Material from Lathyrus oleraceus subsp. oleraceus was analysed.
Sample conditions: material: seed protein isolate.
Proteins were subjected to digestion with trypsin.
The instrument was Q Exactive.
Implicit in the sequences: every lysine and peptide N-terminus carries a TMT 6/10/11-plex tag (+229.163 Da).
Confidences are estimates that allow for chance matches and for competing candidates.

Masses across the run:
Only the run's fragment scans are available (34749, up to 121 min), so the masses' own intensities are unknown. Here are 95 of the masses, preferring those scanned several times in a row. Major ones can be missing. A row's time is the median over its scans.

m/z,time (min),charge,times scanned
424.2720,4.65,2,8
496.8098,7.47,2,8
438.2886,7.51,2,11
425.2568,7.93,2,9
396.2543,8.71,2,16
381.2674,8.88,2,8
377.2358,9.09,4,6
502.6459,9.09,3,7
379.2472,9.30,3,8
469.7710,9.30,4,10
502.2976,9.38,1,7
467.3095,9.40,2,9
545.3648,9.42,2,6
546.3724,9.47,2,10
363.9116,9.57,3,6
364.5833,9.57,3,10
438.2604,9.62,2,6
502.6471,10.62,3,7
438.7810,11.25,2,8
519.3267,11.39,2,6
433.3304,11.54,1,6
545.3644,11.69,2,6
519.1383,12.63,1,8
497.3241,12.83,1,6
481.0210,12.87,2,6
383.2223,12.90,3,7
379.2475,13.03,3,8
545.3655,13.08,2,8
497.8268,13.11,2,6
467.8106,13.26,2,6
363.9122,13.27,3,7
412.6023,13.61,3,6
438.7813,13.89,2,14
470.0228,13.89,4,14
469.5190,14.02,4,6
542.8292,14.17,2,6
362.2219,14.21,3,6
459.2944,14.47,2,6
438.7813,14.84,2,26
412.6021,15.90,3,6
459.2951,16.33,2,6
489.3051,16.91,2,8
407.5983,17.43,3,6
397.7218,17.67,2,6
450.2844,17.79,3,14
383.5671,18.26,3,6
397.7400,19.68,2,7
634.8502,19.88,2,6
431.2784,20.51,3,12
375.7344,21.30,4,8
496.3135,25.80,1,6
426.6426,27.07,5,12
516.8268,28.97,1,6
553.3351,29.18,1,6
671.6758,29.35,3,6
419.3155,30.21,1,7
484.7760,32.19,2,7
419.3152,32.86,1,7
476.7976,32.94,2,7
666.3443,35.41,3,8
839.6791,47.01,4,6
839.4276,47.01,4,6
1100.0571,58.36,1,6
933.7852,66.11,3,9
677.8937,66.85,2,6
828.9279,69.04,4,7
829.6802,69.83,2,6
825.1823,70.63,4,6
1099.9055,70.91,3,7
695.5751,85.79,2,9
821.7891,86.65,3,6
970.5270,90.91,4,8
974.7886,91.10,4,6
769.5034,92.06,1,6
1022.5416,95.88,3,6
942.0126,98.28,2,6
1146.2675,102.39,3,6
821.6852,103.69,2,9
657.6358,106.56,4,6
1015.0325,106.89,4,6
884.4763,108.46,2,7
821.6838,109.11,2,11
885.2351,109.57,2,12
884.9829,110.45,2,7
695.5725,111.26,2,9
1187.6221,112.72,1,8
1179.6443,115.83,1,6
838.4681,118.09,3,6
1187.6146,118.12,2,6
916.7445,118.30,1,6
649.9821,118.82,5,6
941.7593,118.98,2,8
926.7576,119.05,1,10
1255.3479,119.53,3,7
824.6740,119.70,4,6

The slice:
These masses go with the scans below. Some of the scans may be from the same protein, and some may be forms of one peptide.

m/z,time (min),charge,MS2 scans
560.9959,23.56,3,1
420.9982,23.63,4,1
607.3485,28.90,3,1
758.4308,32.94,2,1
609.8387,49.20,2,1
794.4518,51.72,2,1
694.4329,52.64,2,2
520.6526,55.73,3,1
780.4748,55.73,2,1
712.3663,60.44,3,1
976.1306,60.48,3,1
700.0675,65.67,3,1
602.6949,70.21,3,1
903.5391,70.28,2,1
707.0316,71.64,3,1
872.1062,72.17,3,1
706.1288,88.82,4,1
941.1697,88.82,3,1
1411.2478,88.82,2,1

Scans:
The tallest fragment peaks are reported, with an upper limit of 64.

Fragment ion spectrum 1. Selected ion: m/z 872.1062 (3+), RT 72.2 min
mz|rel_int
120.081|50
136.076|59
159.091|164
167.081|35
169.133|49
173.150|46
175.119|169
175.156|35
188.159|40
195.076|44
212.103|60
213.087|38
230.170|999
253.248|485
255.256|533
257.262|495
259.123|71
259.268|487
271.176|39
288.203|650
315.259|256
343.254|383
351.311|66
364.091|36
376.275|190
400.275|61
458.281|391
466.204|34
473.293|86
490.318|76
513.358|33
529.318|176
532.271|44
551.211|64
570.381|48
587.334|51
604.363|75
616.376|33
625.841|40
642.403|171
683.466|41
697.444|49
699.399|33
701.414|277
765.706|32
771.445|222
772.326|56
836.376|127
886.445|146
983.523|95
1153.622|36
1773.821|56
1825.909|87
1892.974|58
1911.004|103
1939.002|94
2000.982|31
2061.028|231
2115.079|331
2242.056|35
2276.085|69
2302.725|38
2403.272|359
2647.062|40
Interpretation: LDANENPYGPPPEVM[+15.9949]EALGSIR
Probability correct: 75%
Source protein: histidinol-phosphate transaminase (KIW84_012469, A0A9D5BHR9), if the peptide is right
Fragment ions: y1 (175.12) | y2 (288.20) | y6 (616.38) | b1 (343.25) | b2 (458.28) | b3 (529.32) | b6 (886.45) | y2-NH3 (271.18) | y11-CH4SO (1153.62) | a1 (315.26) | imm. Y (136.08) | intact tag (230.17)

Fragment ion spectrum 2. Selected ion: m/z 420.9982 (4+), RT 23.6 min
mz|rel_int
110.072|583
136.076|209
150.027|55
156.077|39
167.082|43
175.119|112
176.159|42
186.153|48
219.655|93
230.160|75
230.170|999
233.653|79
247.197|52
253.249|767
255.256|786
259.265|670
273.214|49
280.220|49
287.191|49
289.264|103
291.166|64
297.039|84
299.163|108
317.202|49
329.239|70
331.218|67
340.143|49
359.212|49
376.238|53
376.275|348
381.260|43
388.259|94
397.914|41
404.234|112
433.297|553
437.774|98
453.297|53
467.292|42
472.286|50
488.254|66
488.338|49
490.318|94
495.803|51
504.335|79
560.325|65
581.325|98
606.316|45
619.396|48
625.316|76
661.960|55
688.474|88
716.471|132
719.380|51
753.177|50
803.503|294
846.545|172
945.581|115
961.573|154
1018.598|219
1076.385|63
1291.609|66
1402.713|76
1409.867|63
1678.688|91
Interpretation: KESASGETGK
Probability correct: 99%
Source protein: Ran-binding protein 1 c (KIW84_065127, A0A9D4WEG6)
Fragment ions: y1 (376.28) | y2 (433.30) | b2 (716.47) | b3 (803.50) | b4 2+ (437.77) | b5 (961.57) | b6 (1018.60) | b5-H2O 2+ (472.29) | a2 (688.47) | intact tag (230.17)

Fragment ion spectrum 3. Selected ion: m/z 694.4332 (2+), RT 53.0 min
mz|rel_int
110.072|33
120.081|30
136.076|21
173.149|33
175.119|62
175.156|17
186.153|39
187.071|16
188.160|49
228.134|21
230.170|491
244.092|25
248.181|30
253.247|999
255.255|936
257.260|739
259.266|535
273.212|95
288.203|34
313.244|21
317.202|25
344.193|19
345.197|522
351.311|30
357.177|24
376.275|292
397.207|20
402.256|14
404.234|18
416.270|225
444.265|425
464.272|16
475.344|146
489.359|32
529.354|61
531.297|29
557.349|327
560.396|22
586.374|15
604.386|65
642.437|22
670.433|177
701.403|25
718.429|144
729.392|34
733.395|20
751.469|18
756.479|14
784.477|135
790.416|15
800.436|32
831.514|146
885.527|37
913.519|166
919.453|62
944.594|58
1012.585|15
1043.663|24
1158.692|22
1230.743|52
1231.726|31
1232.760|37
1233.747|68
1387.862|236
Interpretation: DVILNEVK
Probability correct: 99%
Source protein: beta-ketoacyl-[acyl-carrier-protein] synthase I (KIW84_015226, A0A9D5BQC5)
Fragment ions: y1 (376.28) | y2 (475.34) | y3 (604.39) | y4 (718.43) | y5 (831.51) | y6 (944.59) | y7 (1043.66) | b1 (345.20) | b2 (444.27) | b3 (557.35) | b4 (670.43) | b5 (784.48) | b6 (913.52) | b7 (1012.59) | y3-H2O (586.37) | y4-NH3 (701.40) | a1 (317.20) | a2 (416.27) | a3 (529.35) | a4 (642.44) | a5 (756.48) | a6 (885.53) | precursor (1387.86) | int(LNE) (357.18) | intact tag (230.17)

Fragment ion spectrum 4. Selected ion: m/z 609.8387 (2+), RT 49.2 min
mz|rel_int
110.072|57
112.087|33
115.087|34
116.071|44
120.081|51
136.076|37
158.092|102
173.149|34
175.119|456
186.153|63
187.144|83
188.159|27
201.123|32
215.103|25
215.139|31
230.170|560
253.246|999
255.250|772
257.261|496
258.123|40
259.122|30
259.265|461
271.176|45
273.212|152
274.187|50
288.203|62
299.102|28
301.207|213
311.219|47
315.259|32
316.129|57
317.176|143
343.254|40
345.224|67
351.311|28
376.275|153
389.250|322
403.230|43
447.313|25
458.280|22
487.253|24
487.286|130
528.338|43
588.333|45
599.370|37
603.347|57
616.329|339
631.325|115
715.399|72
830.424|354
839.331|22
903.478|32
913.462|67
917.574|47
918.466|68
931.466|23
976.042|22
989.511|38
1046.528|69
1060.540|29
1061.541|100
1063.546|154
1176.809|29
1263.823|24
Interpretation: AWEVDTLR
Probability correct: 99%
Source protein: Coatomer subunit alpha (KIW84_064712, A0A9D4WCI4)
Fragment ions: y1 (175.12) | y2 (288.20) | y3 (389.25) | y5 (603.35) | y7 (918.47) | b1 (301.21) | b2 (487.29) | b3 (616.33) | b4 (715.40) | b5 (830.42) | b6 (931.47) | y1-NH3 (158.09) | y2-NH3 (271.18) | y4-NH3 (487.25) | b6-H2O (913.46) | a1 (273.21) | a3 (588.33) | a6 (903.48) | imm. R-NH3 (112.09) | intact tag (230.17)

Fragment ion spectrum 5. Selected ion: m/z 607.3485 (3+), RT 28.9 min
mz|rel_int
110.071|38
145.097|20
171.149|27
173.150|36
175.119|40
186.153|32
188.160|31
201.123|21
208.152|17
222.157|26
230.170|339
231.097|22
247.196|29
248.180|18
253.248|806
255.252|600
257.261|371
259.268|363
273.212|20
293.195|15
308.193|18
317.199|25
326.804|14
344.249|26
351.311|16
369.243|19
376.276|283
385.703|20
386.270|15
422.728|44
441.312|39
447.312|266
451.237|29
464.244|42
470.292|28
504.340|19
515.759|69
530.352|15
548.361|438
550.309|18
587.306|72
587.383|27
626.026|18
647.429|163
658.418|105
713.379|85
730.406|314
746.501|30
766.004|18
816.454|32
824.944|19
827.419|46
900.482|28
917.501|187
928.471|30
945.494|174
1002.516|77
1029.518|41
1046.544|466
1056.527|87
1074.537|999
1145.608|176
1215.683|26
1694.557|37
Interpretation: RTQDGGTEVVTAK
Probability correct: 99%
Source protein: Malate dehydrogenase (KIW84_044187, A0A9D5AQ33)
Fragment ions: y1 (376.28) | y2 (447.31) | y3 (548.36) | y4 (647.43) | y5 (746.50) | b1 (386.27) | b3 2+ (308.19) | b4 (730.41) | b6 2+ (422.73) | b7 (945.49) | b8 (1074.54) | b9 2+ (587.31) | y3-H2O (530.35) | b2-NH3 (470.29) | b4-NH3 (713.38) | b5-NH3 2+ (385.70) | b6-NH3 (827.42) | b7-NH3 (928.47) | b7-H2O 2+ (464.24) | b8-H2O (1056.53) | a3 (587.38) | a7 (917.50) | a8 (1046.54) | int(VT) (201.12) | int(TE) (231.10) | intact tag (230.17)

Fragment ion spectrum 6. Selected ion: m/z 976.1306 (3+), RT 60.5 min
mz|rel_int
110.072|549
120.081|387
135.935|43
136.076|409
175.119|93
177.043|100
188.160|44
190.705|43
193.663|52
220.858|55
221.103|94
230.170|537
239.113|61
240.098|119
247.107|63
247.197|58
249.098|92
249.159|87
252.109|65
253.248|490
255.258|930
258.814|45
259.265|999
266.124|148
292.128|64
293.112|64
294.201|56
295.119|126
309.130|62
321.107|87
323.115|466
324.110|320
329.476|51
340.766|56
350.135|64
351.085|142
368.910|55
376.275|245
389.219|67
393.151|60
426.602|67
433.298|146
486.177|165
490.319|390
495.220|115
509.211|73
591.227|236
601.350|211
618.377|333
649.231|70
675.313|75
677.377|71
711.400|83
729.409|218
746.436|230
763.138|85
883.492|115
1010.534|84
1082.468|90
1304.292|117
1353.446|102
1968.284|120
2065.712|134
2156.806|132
Interpretation: unknown

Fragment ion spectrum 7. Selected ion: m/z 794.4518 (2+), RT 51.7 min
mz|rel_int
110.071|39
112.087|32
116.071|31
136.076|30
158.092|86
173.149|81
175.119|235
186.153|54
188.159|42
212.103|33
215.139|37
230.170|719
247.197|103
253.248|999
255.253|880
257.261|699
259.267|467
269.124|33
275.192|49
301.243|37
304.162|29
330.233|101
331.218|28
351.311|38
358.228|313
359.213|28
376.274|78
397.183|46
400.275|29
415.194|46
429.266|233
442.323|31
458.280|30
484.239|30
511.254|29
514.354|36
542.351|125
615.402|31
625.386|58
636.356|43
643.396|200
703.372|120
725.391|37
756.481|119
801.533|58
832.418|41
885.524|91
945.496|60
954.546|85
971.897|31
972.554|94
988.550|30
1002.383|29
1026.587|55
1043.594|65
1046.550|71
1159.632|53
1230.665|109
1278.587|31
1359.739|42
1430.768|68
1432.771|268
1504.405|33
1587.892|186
Interpretation: QALTLESAIQER
Probability correct: 99%
Source protein: Mitochondrial fission 1 protein (KIW84_020528, A0A9D5B7G4)
Fragment ions: y1 (175.12) | y2 (304.16) | y6 (703.37) | y7 (832.42) | y8 (945.50) | y9 (1046.55) | y10 (1159.63) | y11 (1230.67) | b1 (358.23) | b2 (429.27) | b3 (542.35) | b4 (643.40) | b5 (756.48) | b6 (885.52) | b7 (972.55) | b8 (1043.59) | y1-NH3 (158.09) | y3-NH3 (415.19) | b4-H2O (625.39) | b7-H2O (954.55) | a1 (330.23) | a3 (514.35) | a4 (615.40) | precursor (1587.89) | imm. R-NH3 (112.09) | intact tag (230.17)

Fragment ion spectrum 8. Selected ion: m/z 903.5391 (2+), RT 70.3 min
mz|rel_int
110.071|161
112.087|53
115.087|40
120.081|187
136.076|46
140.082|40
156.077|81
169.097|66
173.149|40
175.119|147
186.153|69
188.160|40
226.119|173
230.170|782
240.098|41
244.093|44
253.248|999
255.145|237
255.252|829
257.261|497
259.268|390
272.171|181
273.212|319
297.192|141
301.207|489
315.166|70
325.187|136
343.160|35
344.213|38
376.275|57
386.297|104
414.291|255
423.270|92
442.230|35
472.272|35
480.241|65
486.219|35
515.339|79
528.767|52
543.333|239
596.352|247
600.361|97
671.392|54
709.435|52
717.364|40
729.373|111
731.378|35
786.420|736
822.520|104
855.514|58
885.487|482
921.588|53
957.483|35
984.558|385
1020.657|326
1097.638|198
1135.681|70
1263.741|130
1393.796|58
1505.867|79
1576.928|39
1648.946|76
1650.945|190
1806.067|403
Interpretation: ALEGADVVIIPAGVPR
Probability correct: 99%
Source protein: Malate dehydrogenase (KIW84_044187, A0A9D5AQ33)
Fragment ions: y1 (175.12) | y2 (272.17) | y6 (596.35) | y7 (709.44) | y8 (822.52) | y9 (921.59) | y10 (1020.66) | y11 (1135.68) | y13 (1263.74) | y15 (1505.87) | b1 (301.21) | b2 (414.29) | b3 (543.33) | b4 (600.36) | b5 (671.39) | b6 (786.42) | b7 (885.49) | b8 (984.56) | b9 (1097.64) | y2-NH3 (255.15) | a1 (273.21) | a2 (386.30) | a3 (515.34) | precursor (1806.07) | int(PA) (169.10) | int(PAG) (226.12) | int(GAD) (244.09) | int(PAGV) (325.19) | int(GADV) (343.16) | imm. R-NH3 (112.09) | intact tag (230.17)

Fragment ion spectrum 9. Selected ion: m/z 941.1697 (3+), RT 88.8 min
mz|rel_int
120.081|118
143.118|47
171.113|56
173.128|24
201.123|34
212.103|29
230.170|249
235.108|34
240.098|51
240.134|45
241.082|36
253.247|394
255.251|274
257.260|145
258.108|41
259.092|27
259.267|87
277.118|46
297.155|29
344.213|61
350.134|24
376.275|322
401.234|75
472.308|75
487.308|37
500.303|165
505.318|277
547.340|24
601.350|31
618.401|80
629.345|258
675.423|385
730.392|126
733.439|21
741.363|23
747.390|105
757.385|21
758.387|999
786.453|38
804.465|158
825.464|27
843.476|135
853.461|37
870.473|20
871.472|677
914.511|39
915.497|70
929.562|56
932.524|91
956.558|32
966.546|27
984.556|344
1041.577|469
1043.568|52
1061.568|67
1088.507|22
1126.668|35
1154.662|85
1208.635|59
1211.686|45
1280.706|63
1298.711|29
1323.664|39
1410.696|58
Interpretation: NGVEEILGLGSLSDFEQEGLEK
Probability correct: 99%
Source protein: Malate dehydrogenase (KIW84_044187, A0A9D5AQ33)
Fragment ions: y1 (376.28) | y2 (505.32) | y3 (618.40) | y4 (675.42) | y5 (804.47) | y6 (932.52) | y7 (1061.57) | y8 (1208.64) | y9 (1323.66) | y10 (1410.70) | b1 (344.21) | b2 (401.23) | b3 (500.30) | b4 (629.35) | b5 (758.39) | b6 (871.47) | b7 (984.56) | b8 (1041.58) | b9 (1154.66) | b10 (1211.69) | b11 (1298.71) | y2-H2O (487.31) | y5-H2O (786.45) | y6-H2O (914.51) | y6-NH3 (915.50) | b5-NH3 (741.36) | b6-H2O (853.46) | b7-H2O (966.55) | b11-H2O (1280.71) | a3 (472.31) | a4 (601.35) | a5 (730.39) | a6 (843.48) | a7 (956.56) | a9 (1126.67) | int(LG-CO) (143.12) | int(LG) (171.11) | int(SL-CO) (173.13) | int(SL) (201.12) | int(EQ-H2O) (240.10) | int(EE-H2O) (241.08) | int(EQ) (258.11) | int(EE) (259.09) | int(FE) (277.12) | int(SDF) (350.13) | imm. F (120.08) | intact tag (230.17)

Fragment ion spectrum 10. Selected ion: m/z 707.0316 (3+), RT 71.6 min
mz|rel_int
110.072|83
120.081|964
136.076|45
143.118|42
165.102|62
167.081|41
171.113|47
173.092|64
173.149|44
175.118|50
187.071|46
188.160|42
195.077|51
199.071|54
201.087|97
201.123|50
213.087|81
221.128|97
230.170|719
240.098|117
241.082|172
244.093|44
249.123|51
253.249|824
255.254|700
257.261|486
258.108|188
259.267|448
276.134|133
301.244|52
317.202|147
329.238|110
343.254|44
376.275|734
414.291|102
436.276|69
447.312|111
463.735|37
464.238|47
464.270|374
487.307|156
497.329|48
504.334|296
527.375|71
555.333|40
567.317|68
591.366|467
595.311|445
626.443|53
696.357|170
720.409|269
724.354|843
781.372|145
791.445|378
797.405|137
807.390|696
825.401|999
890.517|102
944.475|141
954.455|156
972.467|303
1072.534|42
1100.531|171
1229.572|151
Interpretation: SFMETFQEVAESQK
Probability correct: 99%
Source protein: Ran-binding protein 1 c (KIW84_065127, A0A9D4WEG6)
Fragment ions: y1 (376.28) | y2 (504.33) | y3 (591.37) | y4 (720.41) | y5 (791.45) | y6 (890.52) | b1 (317.20) | b2 (464.27) | b3 (595.31) | b4 (724.35) | b5 (825.40) | b6 (972.47) | b7 (1100.53) | b8 (1229.57) | y2-NH3 (487.31) | b5-H2O (807.39) | b6-H2O (954.46) | a2 (436.28) | a3 (567.32) | a4 (696.36) | a5 (797.41) | a6 (944.48) | a7 (1072.53) | int(VA-CO) (143.12) | int(VA) (171.11) | int(AE-CO) (173.09) | int(AE) (201.09) | int(TF-CO) (221.13) | int(QE-H2O) (240.10) | int(TF) (249.12) | int(QE) (258.11) | int(FQ) (276.13) | imm. F (120.08) | intact tag (230.17)

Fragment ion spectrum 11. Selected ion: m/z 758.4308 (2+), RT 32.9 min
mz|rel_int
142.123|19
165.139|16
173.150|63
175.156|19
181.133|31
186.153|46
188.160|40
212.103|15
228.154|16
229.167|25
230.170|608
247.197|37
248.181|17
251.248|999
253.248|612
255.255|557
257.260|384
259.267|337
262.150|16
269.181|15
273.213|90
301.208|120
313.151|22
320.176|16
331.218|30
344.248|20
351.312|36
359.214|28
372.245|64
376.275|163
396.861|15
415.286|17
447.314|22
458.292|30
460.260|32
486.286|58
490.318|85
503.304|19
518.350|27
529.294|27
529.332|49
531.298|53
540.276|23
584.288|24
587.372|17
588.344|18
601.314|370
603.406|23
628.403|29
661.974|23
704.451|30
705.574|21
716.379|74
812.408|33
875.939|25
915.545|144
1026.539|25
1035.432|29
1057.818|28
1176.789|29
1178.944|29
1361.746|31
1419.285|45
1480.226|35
Interpretation: AANDPNTLNK
Probability correct: 99%
Source protein: Isoflavone reductase (IFR, P52576)
Fragment ions: y1 (376.28) | y2 (490.32) | y3 (603.41) | y4 (704.45) | y6 (915.55) | b1 (301.21) | b2 (372.25) | b3 (486.29) | b4 (601.31) | b6 (812.41) | b8 (1026.54) | b4-NH3 (584.29) | a1 (273.21) | a2 (344.25) | a3 (458.29) | int(PNT) (313.15) | int(PNTLN) (540.28) | intact tag (230.17)

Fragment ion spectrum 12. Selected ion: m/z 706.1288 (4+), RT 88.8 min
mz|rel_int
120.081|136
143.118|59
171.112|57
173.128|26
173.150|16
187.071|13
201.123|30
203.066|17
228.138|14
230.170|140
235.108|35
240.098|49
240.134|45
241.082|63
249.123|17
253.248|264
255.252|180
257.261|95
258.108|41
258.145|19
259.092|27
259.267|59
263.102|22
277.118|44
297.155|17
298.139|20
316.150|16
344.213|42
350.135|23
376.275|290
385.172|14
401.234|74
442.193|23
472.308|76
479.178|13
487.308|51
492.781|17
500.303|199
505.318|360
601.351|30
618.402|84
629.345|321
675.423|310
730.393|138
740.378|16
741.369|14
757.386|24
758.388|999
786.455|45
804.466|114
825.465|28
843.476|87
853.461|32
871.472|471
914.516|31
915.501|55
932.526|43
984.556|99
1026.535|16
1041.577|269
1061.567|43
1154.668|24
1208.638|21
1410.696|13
The same neutral mass as scan 9, in a different charge state and at about the same time. Recurring here: that scan's y2, y3, y4, y5, y6, y7, y8 and y10.
Interpretation: NGVEEILGLGSLSDFEQEGLEK
Probability correct: 99%
Source protein: Malate dehydrogenase (KIW84_044187, A0A9D5AQ33)
Fragment ions: y1 (376.28) | y2 (505.32) | y3 (618.40) | y4 (675.42) | y5 (804.47) | y6 (932.53) | y7 (1061.57) | y8 (1208.64) | y10 (1410.70) | b1 (344.21) | b2 (401.23) | b3 (500.30) | b4 (629.35) | b5 (758.39) | b6 (871.47) | b7 (984.56) | b8 (1041.58) | b9 (1154.67) | y2-H2O (487.31) | y5-H2O (786.46) | y6-H2O (914.52) | y6-NH3 (915.50) | b5-H2O (740.38) | b6-H2O (853.46) | a3 (472.31) | a4 (601.35) | a5 (730.39) | a6 (843.48) | int(LG-CO) (143.12) | int(LG) (171.11) | int(SL-CO) (173.13) | int(EG) (187.07) | int(SL) (201.12) | int(SD) (203.07) | int(DF-CO) (235.11) | int(EQ-H2O) (240.10) | int(LGS-H2O) (240.13) | int(EE-H2O) (241.08) | int(FE-CO) (249.12) | int(EQ) (258.11) | int(LGS) (258.15) | int(EE) (259.09) | int(DF) (263.10) | int(FE) (277.12) | int(LSD-H2O) (298.14) | int(LSD) (316.15) | int(SDF) (350.14) | int(SDFE) (479.18) | imm. F (120.08) | intact tag (230.17)

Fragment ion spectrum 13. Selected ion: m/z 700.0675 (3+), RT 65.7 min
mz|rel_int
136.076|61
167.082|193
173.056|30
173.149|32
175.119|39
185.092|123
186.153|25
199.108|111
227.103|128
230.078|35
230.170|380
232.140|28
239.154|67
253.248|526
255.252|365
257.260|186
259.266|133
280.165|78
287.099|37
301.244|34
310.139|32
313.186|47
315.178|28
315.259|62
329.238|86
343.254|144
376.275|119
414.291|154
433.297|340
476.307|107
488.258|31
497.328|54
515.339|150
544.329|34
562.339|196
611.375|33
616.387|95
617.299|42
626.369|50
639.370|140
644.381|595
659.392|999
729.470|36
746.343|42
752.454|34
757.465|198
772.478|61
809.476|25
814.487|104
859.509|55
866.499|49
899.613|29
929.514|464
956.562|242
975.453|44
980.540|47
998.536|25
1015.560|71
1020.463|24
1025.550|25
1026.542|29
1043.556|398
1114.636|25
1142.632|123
Interpretation: LATELGDNVPSLPEGK
Probability correct: 99%
Source protein: Coatomer subunit alpha (KIW84_064712, A0A9D4WCI4)
Fragment ions: y1 (376.28) | y2 (433.30) | y3 (562.34) | y4 (659.39) | y5 (772.48) | y6 (859.51) | y7 (956.56) | b1 (343.25) | b2 (414.29) | b3 (515.34) | b4 (644.38) | b5 (757.47) | b6 (814.49) | b7 (929.51) | b8 (1043.56) | b9 (1142.63) | y3-H2O (544.33) | b3-H2O (497.33) | b4-H2O (626.37) | b8-H2O (1025.55) | a1 (315.26) | a4 (616.39) | a5 (729.47) | a8 (1015.56) | a9 (1114.64) | int(PS-H2O) (167.08) | int(GD) (173.06) | int(PS) (185.09) | int(PE-CO) (199.11) | int(PE) (227.10) | int(DN) (230.08) | int(GDN) (287.10) | intact tag (230.17)

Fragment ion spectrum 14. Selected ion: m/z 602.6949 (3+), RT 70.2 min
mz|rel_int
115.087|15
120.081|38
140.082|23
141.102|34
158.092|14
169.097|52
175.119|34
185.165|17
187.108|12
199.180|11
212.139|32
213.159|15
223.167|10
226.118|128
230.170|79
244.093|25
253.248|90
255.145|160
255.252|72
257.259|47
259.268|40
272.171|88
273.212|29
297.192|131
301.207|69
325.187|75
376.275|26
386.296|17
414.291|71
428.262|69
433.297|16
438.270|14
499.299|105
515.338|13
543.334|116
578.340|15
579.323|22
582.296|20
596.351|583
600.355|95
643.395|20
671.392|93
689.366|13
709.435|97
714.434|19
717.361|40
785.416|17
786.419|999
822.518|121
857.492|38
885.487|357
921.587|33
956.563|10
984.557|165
Same neutral mass as scan 8, at another charge and at about the same time. The peaks in common include scan 8's b7, b8, y1, y2, y6, y7, y8 and y9.
Interpretation: ALEGADVVIIPAGVPR
Probability correct: 99%
Source protein: Malate dehydrogenase (KIW84_044187, A0A9D5AQ33)
Fragment ions: y1 (175.12) | y2 (272.17) | y4 (428.26) | y5 (499.30) | y6 (596.35) | y7 (709.44) | y8 (822.52) | y9 (921.59) | b1 (301.21) | b2 (414.29) | b3 (543.33) | b4 (600.36) | b5 (671.39) | b6 (786.42) | b7 (885.49) | b8 (984.56) | y1-NH3 (158.09) | y2-NH3 (255.15) | y6-NH3 (579.32) | a1 (273.21) | a2 (386.30) | a3 (515.34) | a5 (643.40) | a7 (857.49) | a8 (956.56) | int(PA-CO) (141.10) | int(PA) (169.10) | int(VI-CO) (185.17) | int(VI) (213.16) | int(PAG) (226.12) | int(GAD) (244.09) | int(PAGV) (325.19) | intact tag (230.17)

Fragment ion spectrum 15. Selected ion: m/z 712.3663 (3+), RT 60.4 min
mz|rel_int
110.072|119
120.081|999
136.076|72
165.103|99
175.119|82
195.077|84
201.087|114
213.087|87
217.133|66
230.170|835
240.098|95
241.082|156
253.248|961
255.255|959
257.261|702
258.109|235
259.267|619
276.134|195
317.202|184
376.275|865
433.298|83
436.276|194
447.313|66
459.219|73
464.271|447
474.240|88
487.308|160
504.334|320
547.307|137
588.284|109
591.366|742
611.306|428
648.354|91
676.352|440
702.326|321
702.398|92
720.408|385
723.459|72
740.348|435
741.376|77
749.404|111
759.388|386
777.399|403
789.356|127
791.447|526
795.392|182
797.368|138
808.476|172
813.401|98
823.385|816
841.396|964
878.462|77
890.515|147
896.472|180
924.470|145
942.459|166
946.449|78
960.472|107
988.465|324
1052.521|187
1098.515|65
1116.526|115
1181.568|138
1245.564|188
Compared with scan 10, the neutral mass is about 16.00 Da heavier. The peaks in common include that scan's b1, b2, y1, y2, y3, y4, y5 and y6. Shifted by that mass: scan 10's b3 to 611.31, b4 to 740.35, b5 to 841.40, b6 to 988.47, b7 to 1116.53.
Interpretation: SFM[+15.9949]ETFQEVAESQK
Probability correct: 99%
Source protein: Ran-binding protein 1 c (KIW84_065127, A0A9D4WEG6)
Fragment ions: y1 (376.28) | y2 (504.33) | y3 (591.37) | y4 (720.41) | y5 (791.45) | y6 (890.52) | b1 (317.20) | b2 (464.27) | b3 (611.31) | b4 (740.35) | b5 (841.40) | b6 (988.47) | b7 (1116.53) | b8 (1245.56) | y2-NH3 (487.31) | y4-H2O (702.40) | b3-CH4SO (547.31) | b4-CH4SO (676.35) | b5-CH4SO (777.40) | b5-H2O (823.39) | b6-CH4SO (924.47) | b7-CH4SO (1052.52) | b7-H2O (1098.52) | b8-CH4SO (1181.57) | a2 (436.28) | a5 (813.40) | a6 (960.47) | int(AE) (201.09) | int(QE-H2O) (240.10) | int(QE) (258.11) | int(FQ) (276.13) | imm. F (120.08) | intact tag (230.17)

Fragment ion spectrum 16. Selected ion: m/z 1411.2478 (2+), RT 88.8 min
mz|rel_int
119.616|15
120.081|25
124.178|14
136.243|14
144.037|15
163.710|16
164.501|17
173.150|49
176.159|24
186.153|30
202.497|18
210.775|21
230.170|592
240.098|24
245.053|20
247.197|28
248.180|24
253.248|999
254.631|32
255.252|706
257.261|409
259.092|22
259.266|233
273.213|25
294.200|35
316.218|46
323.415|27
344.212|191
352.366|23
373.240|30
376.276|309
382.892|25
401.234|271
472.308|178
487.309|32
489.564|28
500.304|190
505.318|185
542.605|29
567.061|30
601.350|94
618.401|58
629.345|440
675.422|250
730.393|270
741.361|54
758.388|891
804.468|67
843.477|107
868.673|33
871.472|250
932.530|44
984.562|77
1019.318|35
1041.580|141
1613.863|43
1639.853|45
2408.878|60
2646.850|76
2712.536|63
Same neutral mass as scan 12, in a different charge state and at about the same time. The peaks in common include that scan's b7, b8, y1, y2, y3, y4, y5 and y6.
Interpretation: NGVEEILGLGSLSDFEQEGLEK
Probability correct: 99%
Source protein: Malate dehydrogenase (KIW84_044187, A0A9D5AQ33)
Fragment ions: y1 (376.28) | y2 (505.32) | y3 (618.40) | y4 (675.42) | y5 (804.47) | y6 (932.53) | b1 (344.21) | b2 (401.23) | b3 (500.30) | b4 (629.35) | b5 (758.39) | b6 (871.47) | b7 (984.56) | b8 (1041.58) | b14 (1613.86) | y2-H2O (487.31) | b5-NH3 (741.36) | a1 (316.22) | a2 (373.24) | a3 (472.31) | a4 (601.35) | a5 (730.39) | a6 (843.48) | int(EE) (259.09) | imm. F (120.08) | intact tag (230.17)

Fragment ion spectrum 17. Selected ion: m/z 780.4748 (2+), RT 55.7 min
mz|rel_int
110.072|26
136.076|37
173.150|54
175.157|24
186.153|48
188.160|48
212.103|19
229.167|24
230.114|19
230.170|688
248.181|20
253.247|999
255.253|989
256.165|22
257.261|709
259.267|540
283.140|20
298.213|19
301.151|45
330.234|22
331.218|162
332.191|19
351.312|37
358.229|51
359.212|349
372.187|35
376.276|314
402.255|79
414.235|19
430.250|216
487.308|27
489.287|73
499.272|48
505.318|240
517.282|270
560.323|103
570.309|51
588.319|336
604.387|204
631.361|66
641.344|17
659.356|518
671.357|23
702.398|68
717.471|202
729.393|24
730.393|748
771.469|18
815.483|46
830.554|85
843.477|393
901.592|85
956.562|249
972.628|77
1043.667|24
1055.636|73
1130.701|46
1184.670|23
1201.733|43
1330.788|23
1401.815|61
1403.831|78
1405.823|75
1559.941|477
Interpretation: EASAAAILVEK
Probability correct: 99%
Source protein: Ran-binding protein 1 c (KIW84_065127, A0A9D4WEG6)
Fragment ions: y1 (376.28) | y2 (505.32) | y3 (604.39) | y4 (717.47) | y5 (830.55) | y6 (901.59) | y7 (972.63) | y8 (1043.67) | y9 (1130.70) | y10 (1201.73) | b1 (359.21) | b2 (430.25) | b3 (517.28) | b4 (588.32) | b5 (659.36) | b6 (730.39) | b7 (843.48) | b8 (956.56) | b9 (1055.64) | b10 (1184.67) | y2-H2O (487.31) | b3-H2O (499.27) | b4-H2O (570.31) | b5-H2O (641.34) | a1 (331.22) | a2 (402.26) | a3 (489.29) | a4 (560.32) | a5 (631.36) | a6 (702.40) | a7 (815.48) | precursor-H2O 2+ (771.47) | precursor (1559.94) | int(ASA-H2O) (212.10) | int(ASA) (230.11) | int(AAI) (256.17) | int(AIL) (298.21) | int(ASAA) (301.15) | intact tag (230.17)

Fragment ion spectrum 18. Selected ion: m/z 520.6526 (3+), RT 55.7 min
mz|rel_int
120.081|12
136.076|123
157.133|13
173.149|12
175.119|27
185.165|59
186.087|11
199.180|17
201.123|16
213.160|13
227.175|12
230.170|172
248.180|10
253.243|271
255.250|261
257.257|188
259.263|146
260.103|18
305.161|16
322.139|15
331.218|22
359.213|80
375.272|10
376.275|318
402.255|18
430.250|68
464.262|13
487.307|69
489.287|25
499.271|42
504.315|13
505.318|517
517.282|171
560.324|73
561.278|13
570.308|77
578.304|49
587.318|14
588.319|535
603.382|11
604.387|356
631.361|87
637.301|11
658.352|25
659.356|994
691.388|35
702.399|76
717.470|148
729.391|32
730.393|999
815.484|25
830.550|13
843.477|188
The same neutral mass as scan 17, in a different charge state and at about the same time. Recurring here: scan 17's b5, b6, b7, y1, y2, y3, y4 and y5.
Interpretation: EASAAAILVEK
Probability correct: 99%
Source protein: Ran-binding protein 1 c (KIW84_065127, A0A9D4WEG6)
Fragment ions: y1 (376.28) | y2 (505.32) | y3 (604.39) | y4 (717.47) | y5 (830.55) | b1 (359.21) | b2 (430.25) | b3 (517.28) | b4 (588.32) | b5 (659.36) | b6 (730.39) | b7 (843.48) | y2-H2O (487.31) | b3-H2O (499.27) | b4-H2O (570.31) | a1 (331.22) | a2 (402.26) | a3 (489.29) | a4 (560.32) | a5 (631.36) | a6 (702.40) | a7 (815.48) | int(LV-CO) (185.17) | int(IL-CO) (199.18) | int(LV) (213.16) | int(IL) (227.18) | intact tag (230.17)

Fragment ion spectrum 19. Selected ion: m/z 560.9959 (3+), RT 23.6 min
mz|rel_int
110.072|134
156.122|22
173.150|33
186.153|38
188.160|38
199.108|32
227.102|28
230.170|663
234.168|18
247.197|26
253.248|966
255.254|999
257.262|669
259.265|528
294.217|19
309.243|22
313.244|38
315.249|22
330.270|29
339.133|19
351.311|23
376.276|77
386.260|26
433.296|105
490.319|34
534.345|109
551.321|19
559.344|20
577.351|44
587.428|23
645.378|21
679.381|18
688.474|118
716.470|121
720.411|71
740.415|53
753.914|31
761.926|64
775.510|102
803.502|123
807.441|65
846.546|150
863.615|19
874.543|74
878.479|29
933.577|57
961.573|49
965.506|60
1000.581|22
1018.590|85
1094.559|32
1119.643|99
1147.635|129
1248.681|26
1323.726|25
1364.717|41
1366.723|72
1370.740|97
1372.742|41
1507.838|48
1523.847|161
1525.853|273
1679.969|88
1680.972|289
Same neutral mass as scan 2, at another charge and at about the same time. Recurring here: that scan's b2, b3, b5, b6, y1 and y2.
Interpretation: KESASGETGK
Probability correct: 99%
Source protein: Ran-binding protein 1 c (KIW84_065127, A0A9D4WEG6)
Fragment ions: y1 (376.28) | y2 (433.30) | y3 (534.35) | y5 (720.41) | y6 (807.44) | y7 (878.48) | y8 (965.51) | y9 (1094.56) | b1 (587.43) | b1 2+ (294.22) | b2 (716.47) | b3 (803.50) | b4 (874.54) | b5 (961.57) | b6 (1018.59) | b7 (1147.64) | b8 (1248.68) | y4-H2O (645.38) | b6-H2O (1000.58) | a2 (688.47) | a3 (775.51) | a4 (846.55) | a5 (933.58) | a7 (1119.64) | precursor (1680.97) | intact tag (230.17)

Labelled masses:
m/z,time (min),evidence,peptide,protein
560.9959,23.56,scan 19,KESASGETGK,Ran-binding protein 1 c (A0A9D4WEG6)
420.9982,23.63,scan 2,KESASGETGK,Ran-binding protein 1 c (A0A9D4WEG6)
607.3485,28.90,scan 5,RTQDGGTEVVTAK,Malate dehydrogenase (A0A9D5AQ33)
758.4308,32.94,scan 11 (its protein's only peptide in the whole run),AANDPNTLNK,IFR (rests on one peptide)
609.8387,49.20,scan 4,AWEVDTLR,Coatomer subunit alpha (A0A9D4WCI4)
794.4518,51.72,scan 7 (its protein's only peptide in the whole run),QALTLESAIQER,Mitochondrial fission 1 protein (A0A9D5B7G4) (rests on one peptide)
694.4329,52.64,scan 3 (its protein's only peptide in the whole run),DVILNEVK,beta-ketoacyl-[acyl-carrier-protein] synthase I (A0A9D5BQC5) (rests on one peptide)
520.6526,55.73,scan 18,EASAAAILVEK,Ran-binding protein 1 c (A0A9D4WEG6)
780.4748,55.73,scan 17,EASAAAILVEK,Ran-binding protein 1 c (A0A9D4WEG6)
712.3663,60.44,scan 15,SFM[+15.9949]ETFQEVAESQK,Ran-binding protein 1 c (A0A9D4WEG6)
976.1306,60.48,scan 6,unlabelled,-
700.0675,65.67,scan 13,LATELGDNVPSLPEGK,Coatomer subunit alpha (A0A9D4WCI4)
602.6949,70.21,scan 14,ALEGADVVIIPAGVPR,Malate dehydrogenase (A0A9D5AQ33)
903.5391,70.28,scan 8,ALEGADVVIIPAGVPR,Malate dehydrogenase (A0A9D5AQ33)
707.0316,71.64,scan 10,SFMETFQEVAESQK,Ran-binding protein 1 c (A0A9D4WEG6)
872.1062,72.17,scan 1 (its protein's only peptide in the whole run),LDANENPYGPPPEVM[+15.9949]EALGSIR (uncertain),"histidinol-phosphate transaminase (A0A9D5BHR9), if the peptide is right (rests on one peptide)"
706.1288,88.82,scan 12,NGVEEILGLGSLSDFEQEGLEK,Malate dehydrogenase (A0A9D5AQ33)
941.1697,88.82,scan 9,NGVEEILGLGSLSDFEQEGLEK,Malate dehydrogenase (A0A9D5AQ33)
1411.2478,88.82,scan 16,NGVEEILGLGSLSDFEQEGLEK,Malate dehydrogenase (A0A9D5AQ33)

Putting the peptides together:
- Scans 2, 10, 15, 17, 18 and 19: 3 peptides of Ran-binding protein 1 c (KIW84_065127, A0A9D4WEG6). These scans cover residues 145-158, 164-174 and 199-208 of its 221 residues.
- Scans 4 and 13: 2 peptides of Coatomer subunit alpha (KIW84_064712, A0A9D4WCI4). These scans cover residues 238-245 and 775-790 of its 1218 residues.
- Scans 5, 8, 9, 12, 14 and 16: 3 peptides of Malate dehydrogenase (KIW84_044187, A0A9D5AQ33). These scans cover residues 131-146, 271-283 and 340-361 of its 379 residues.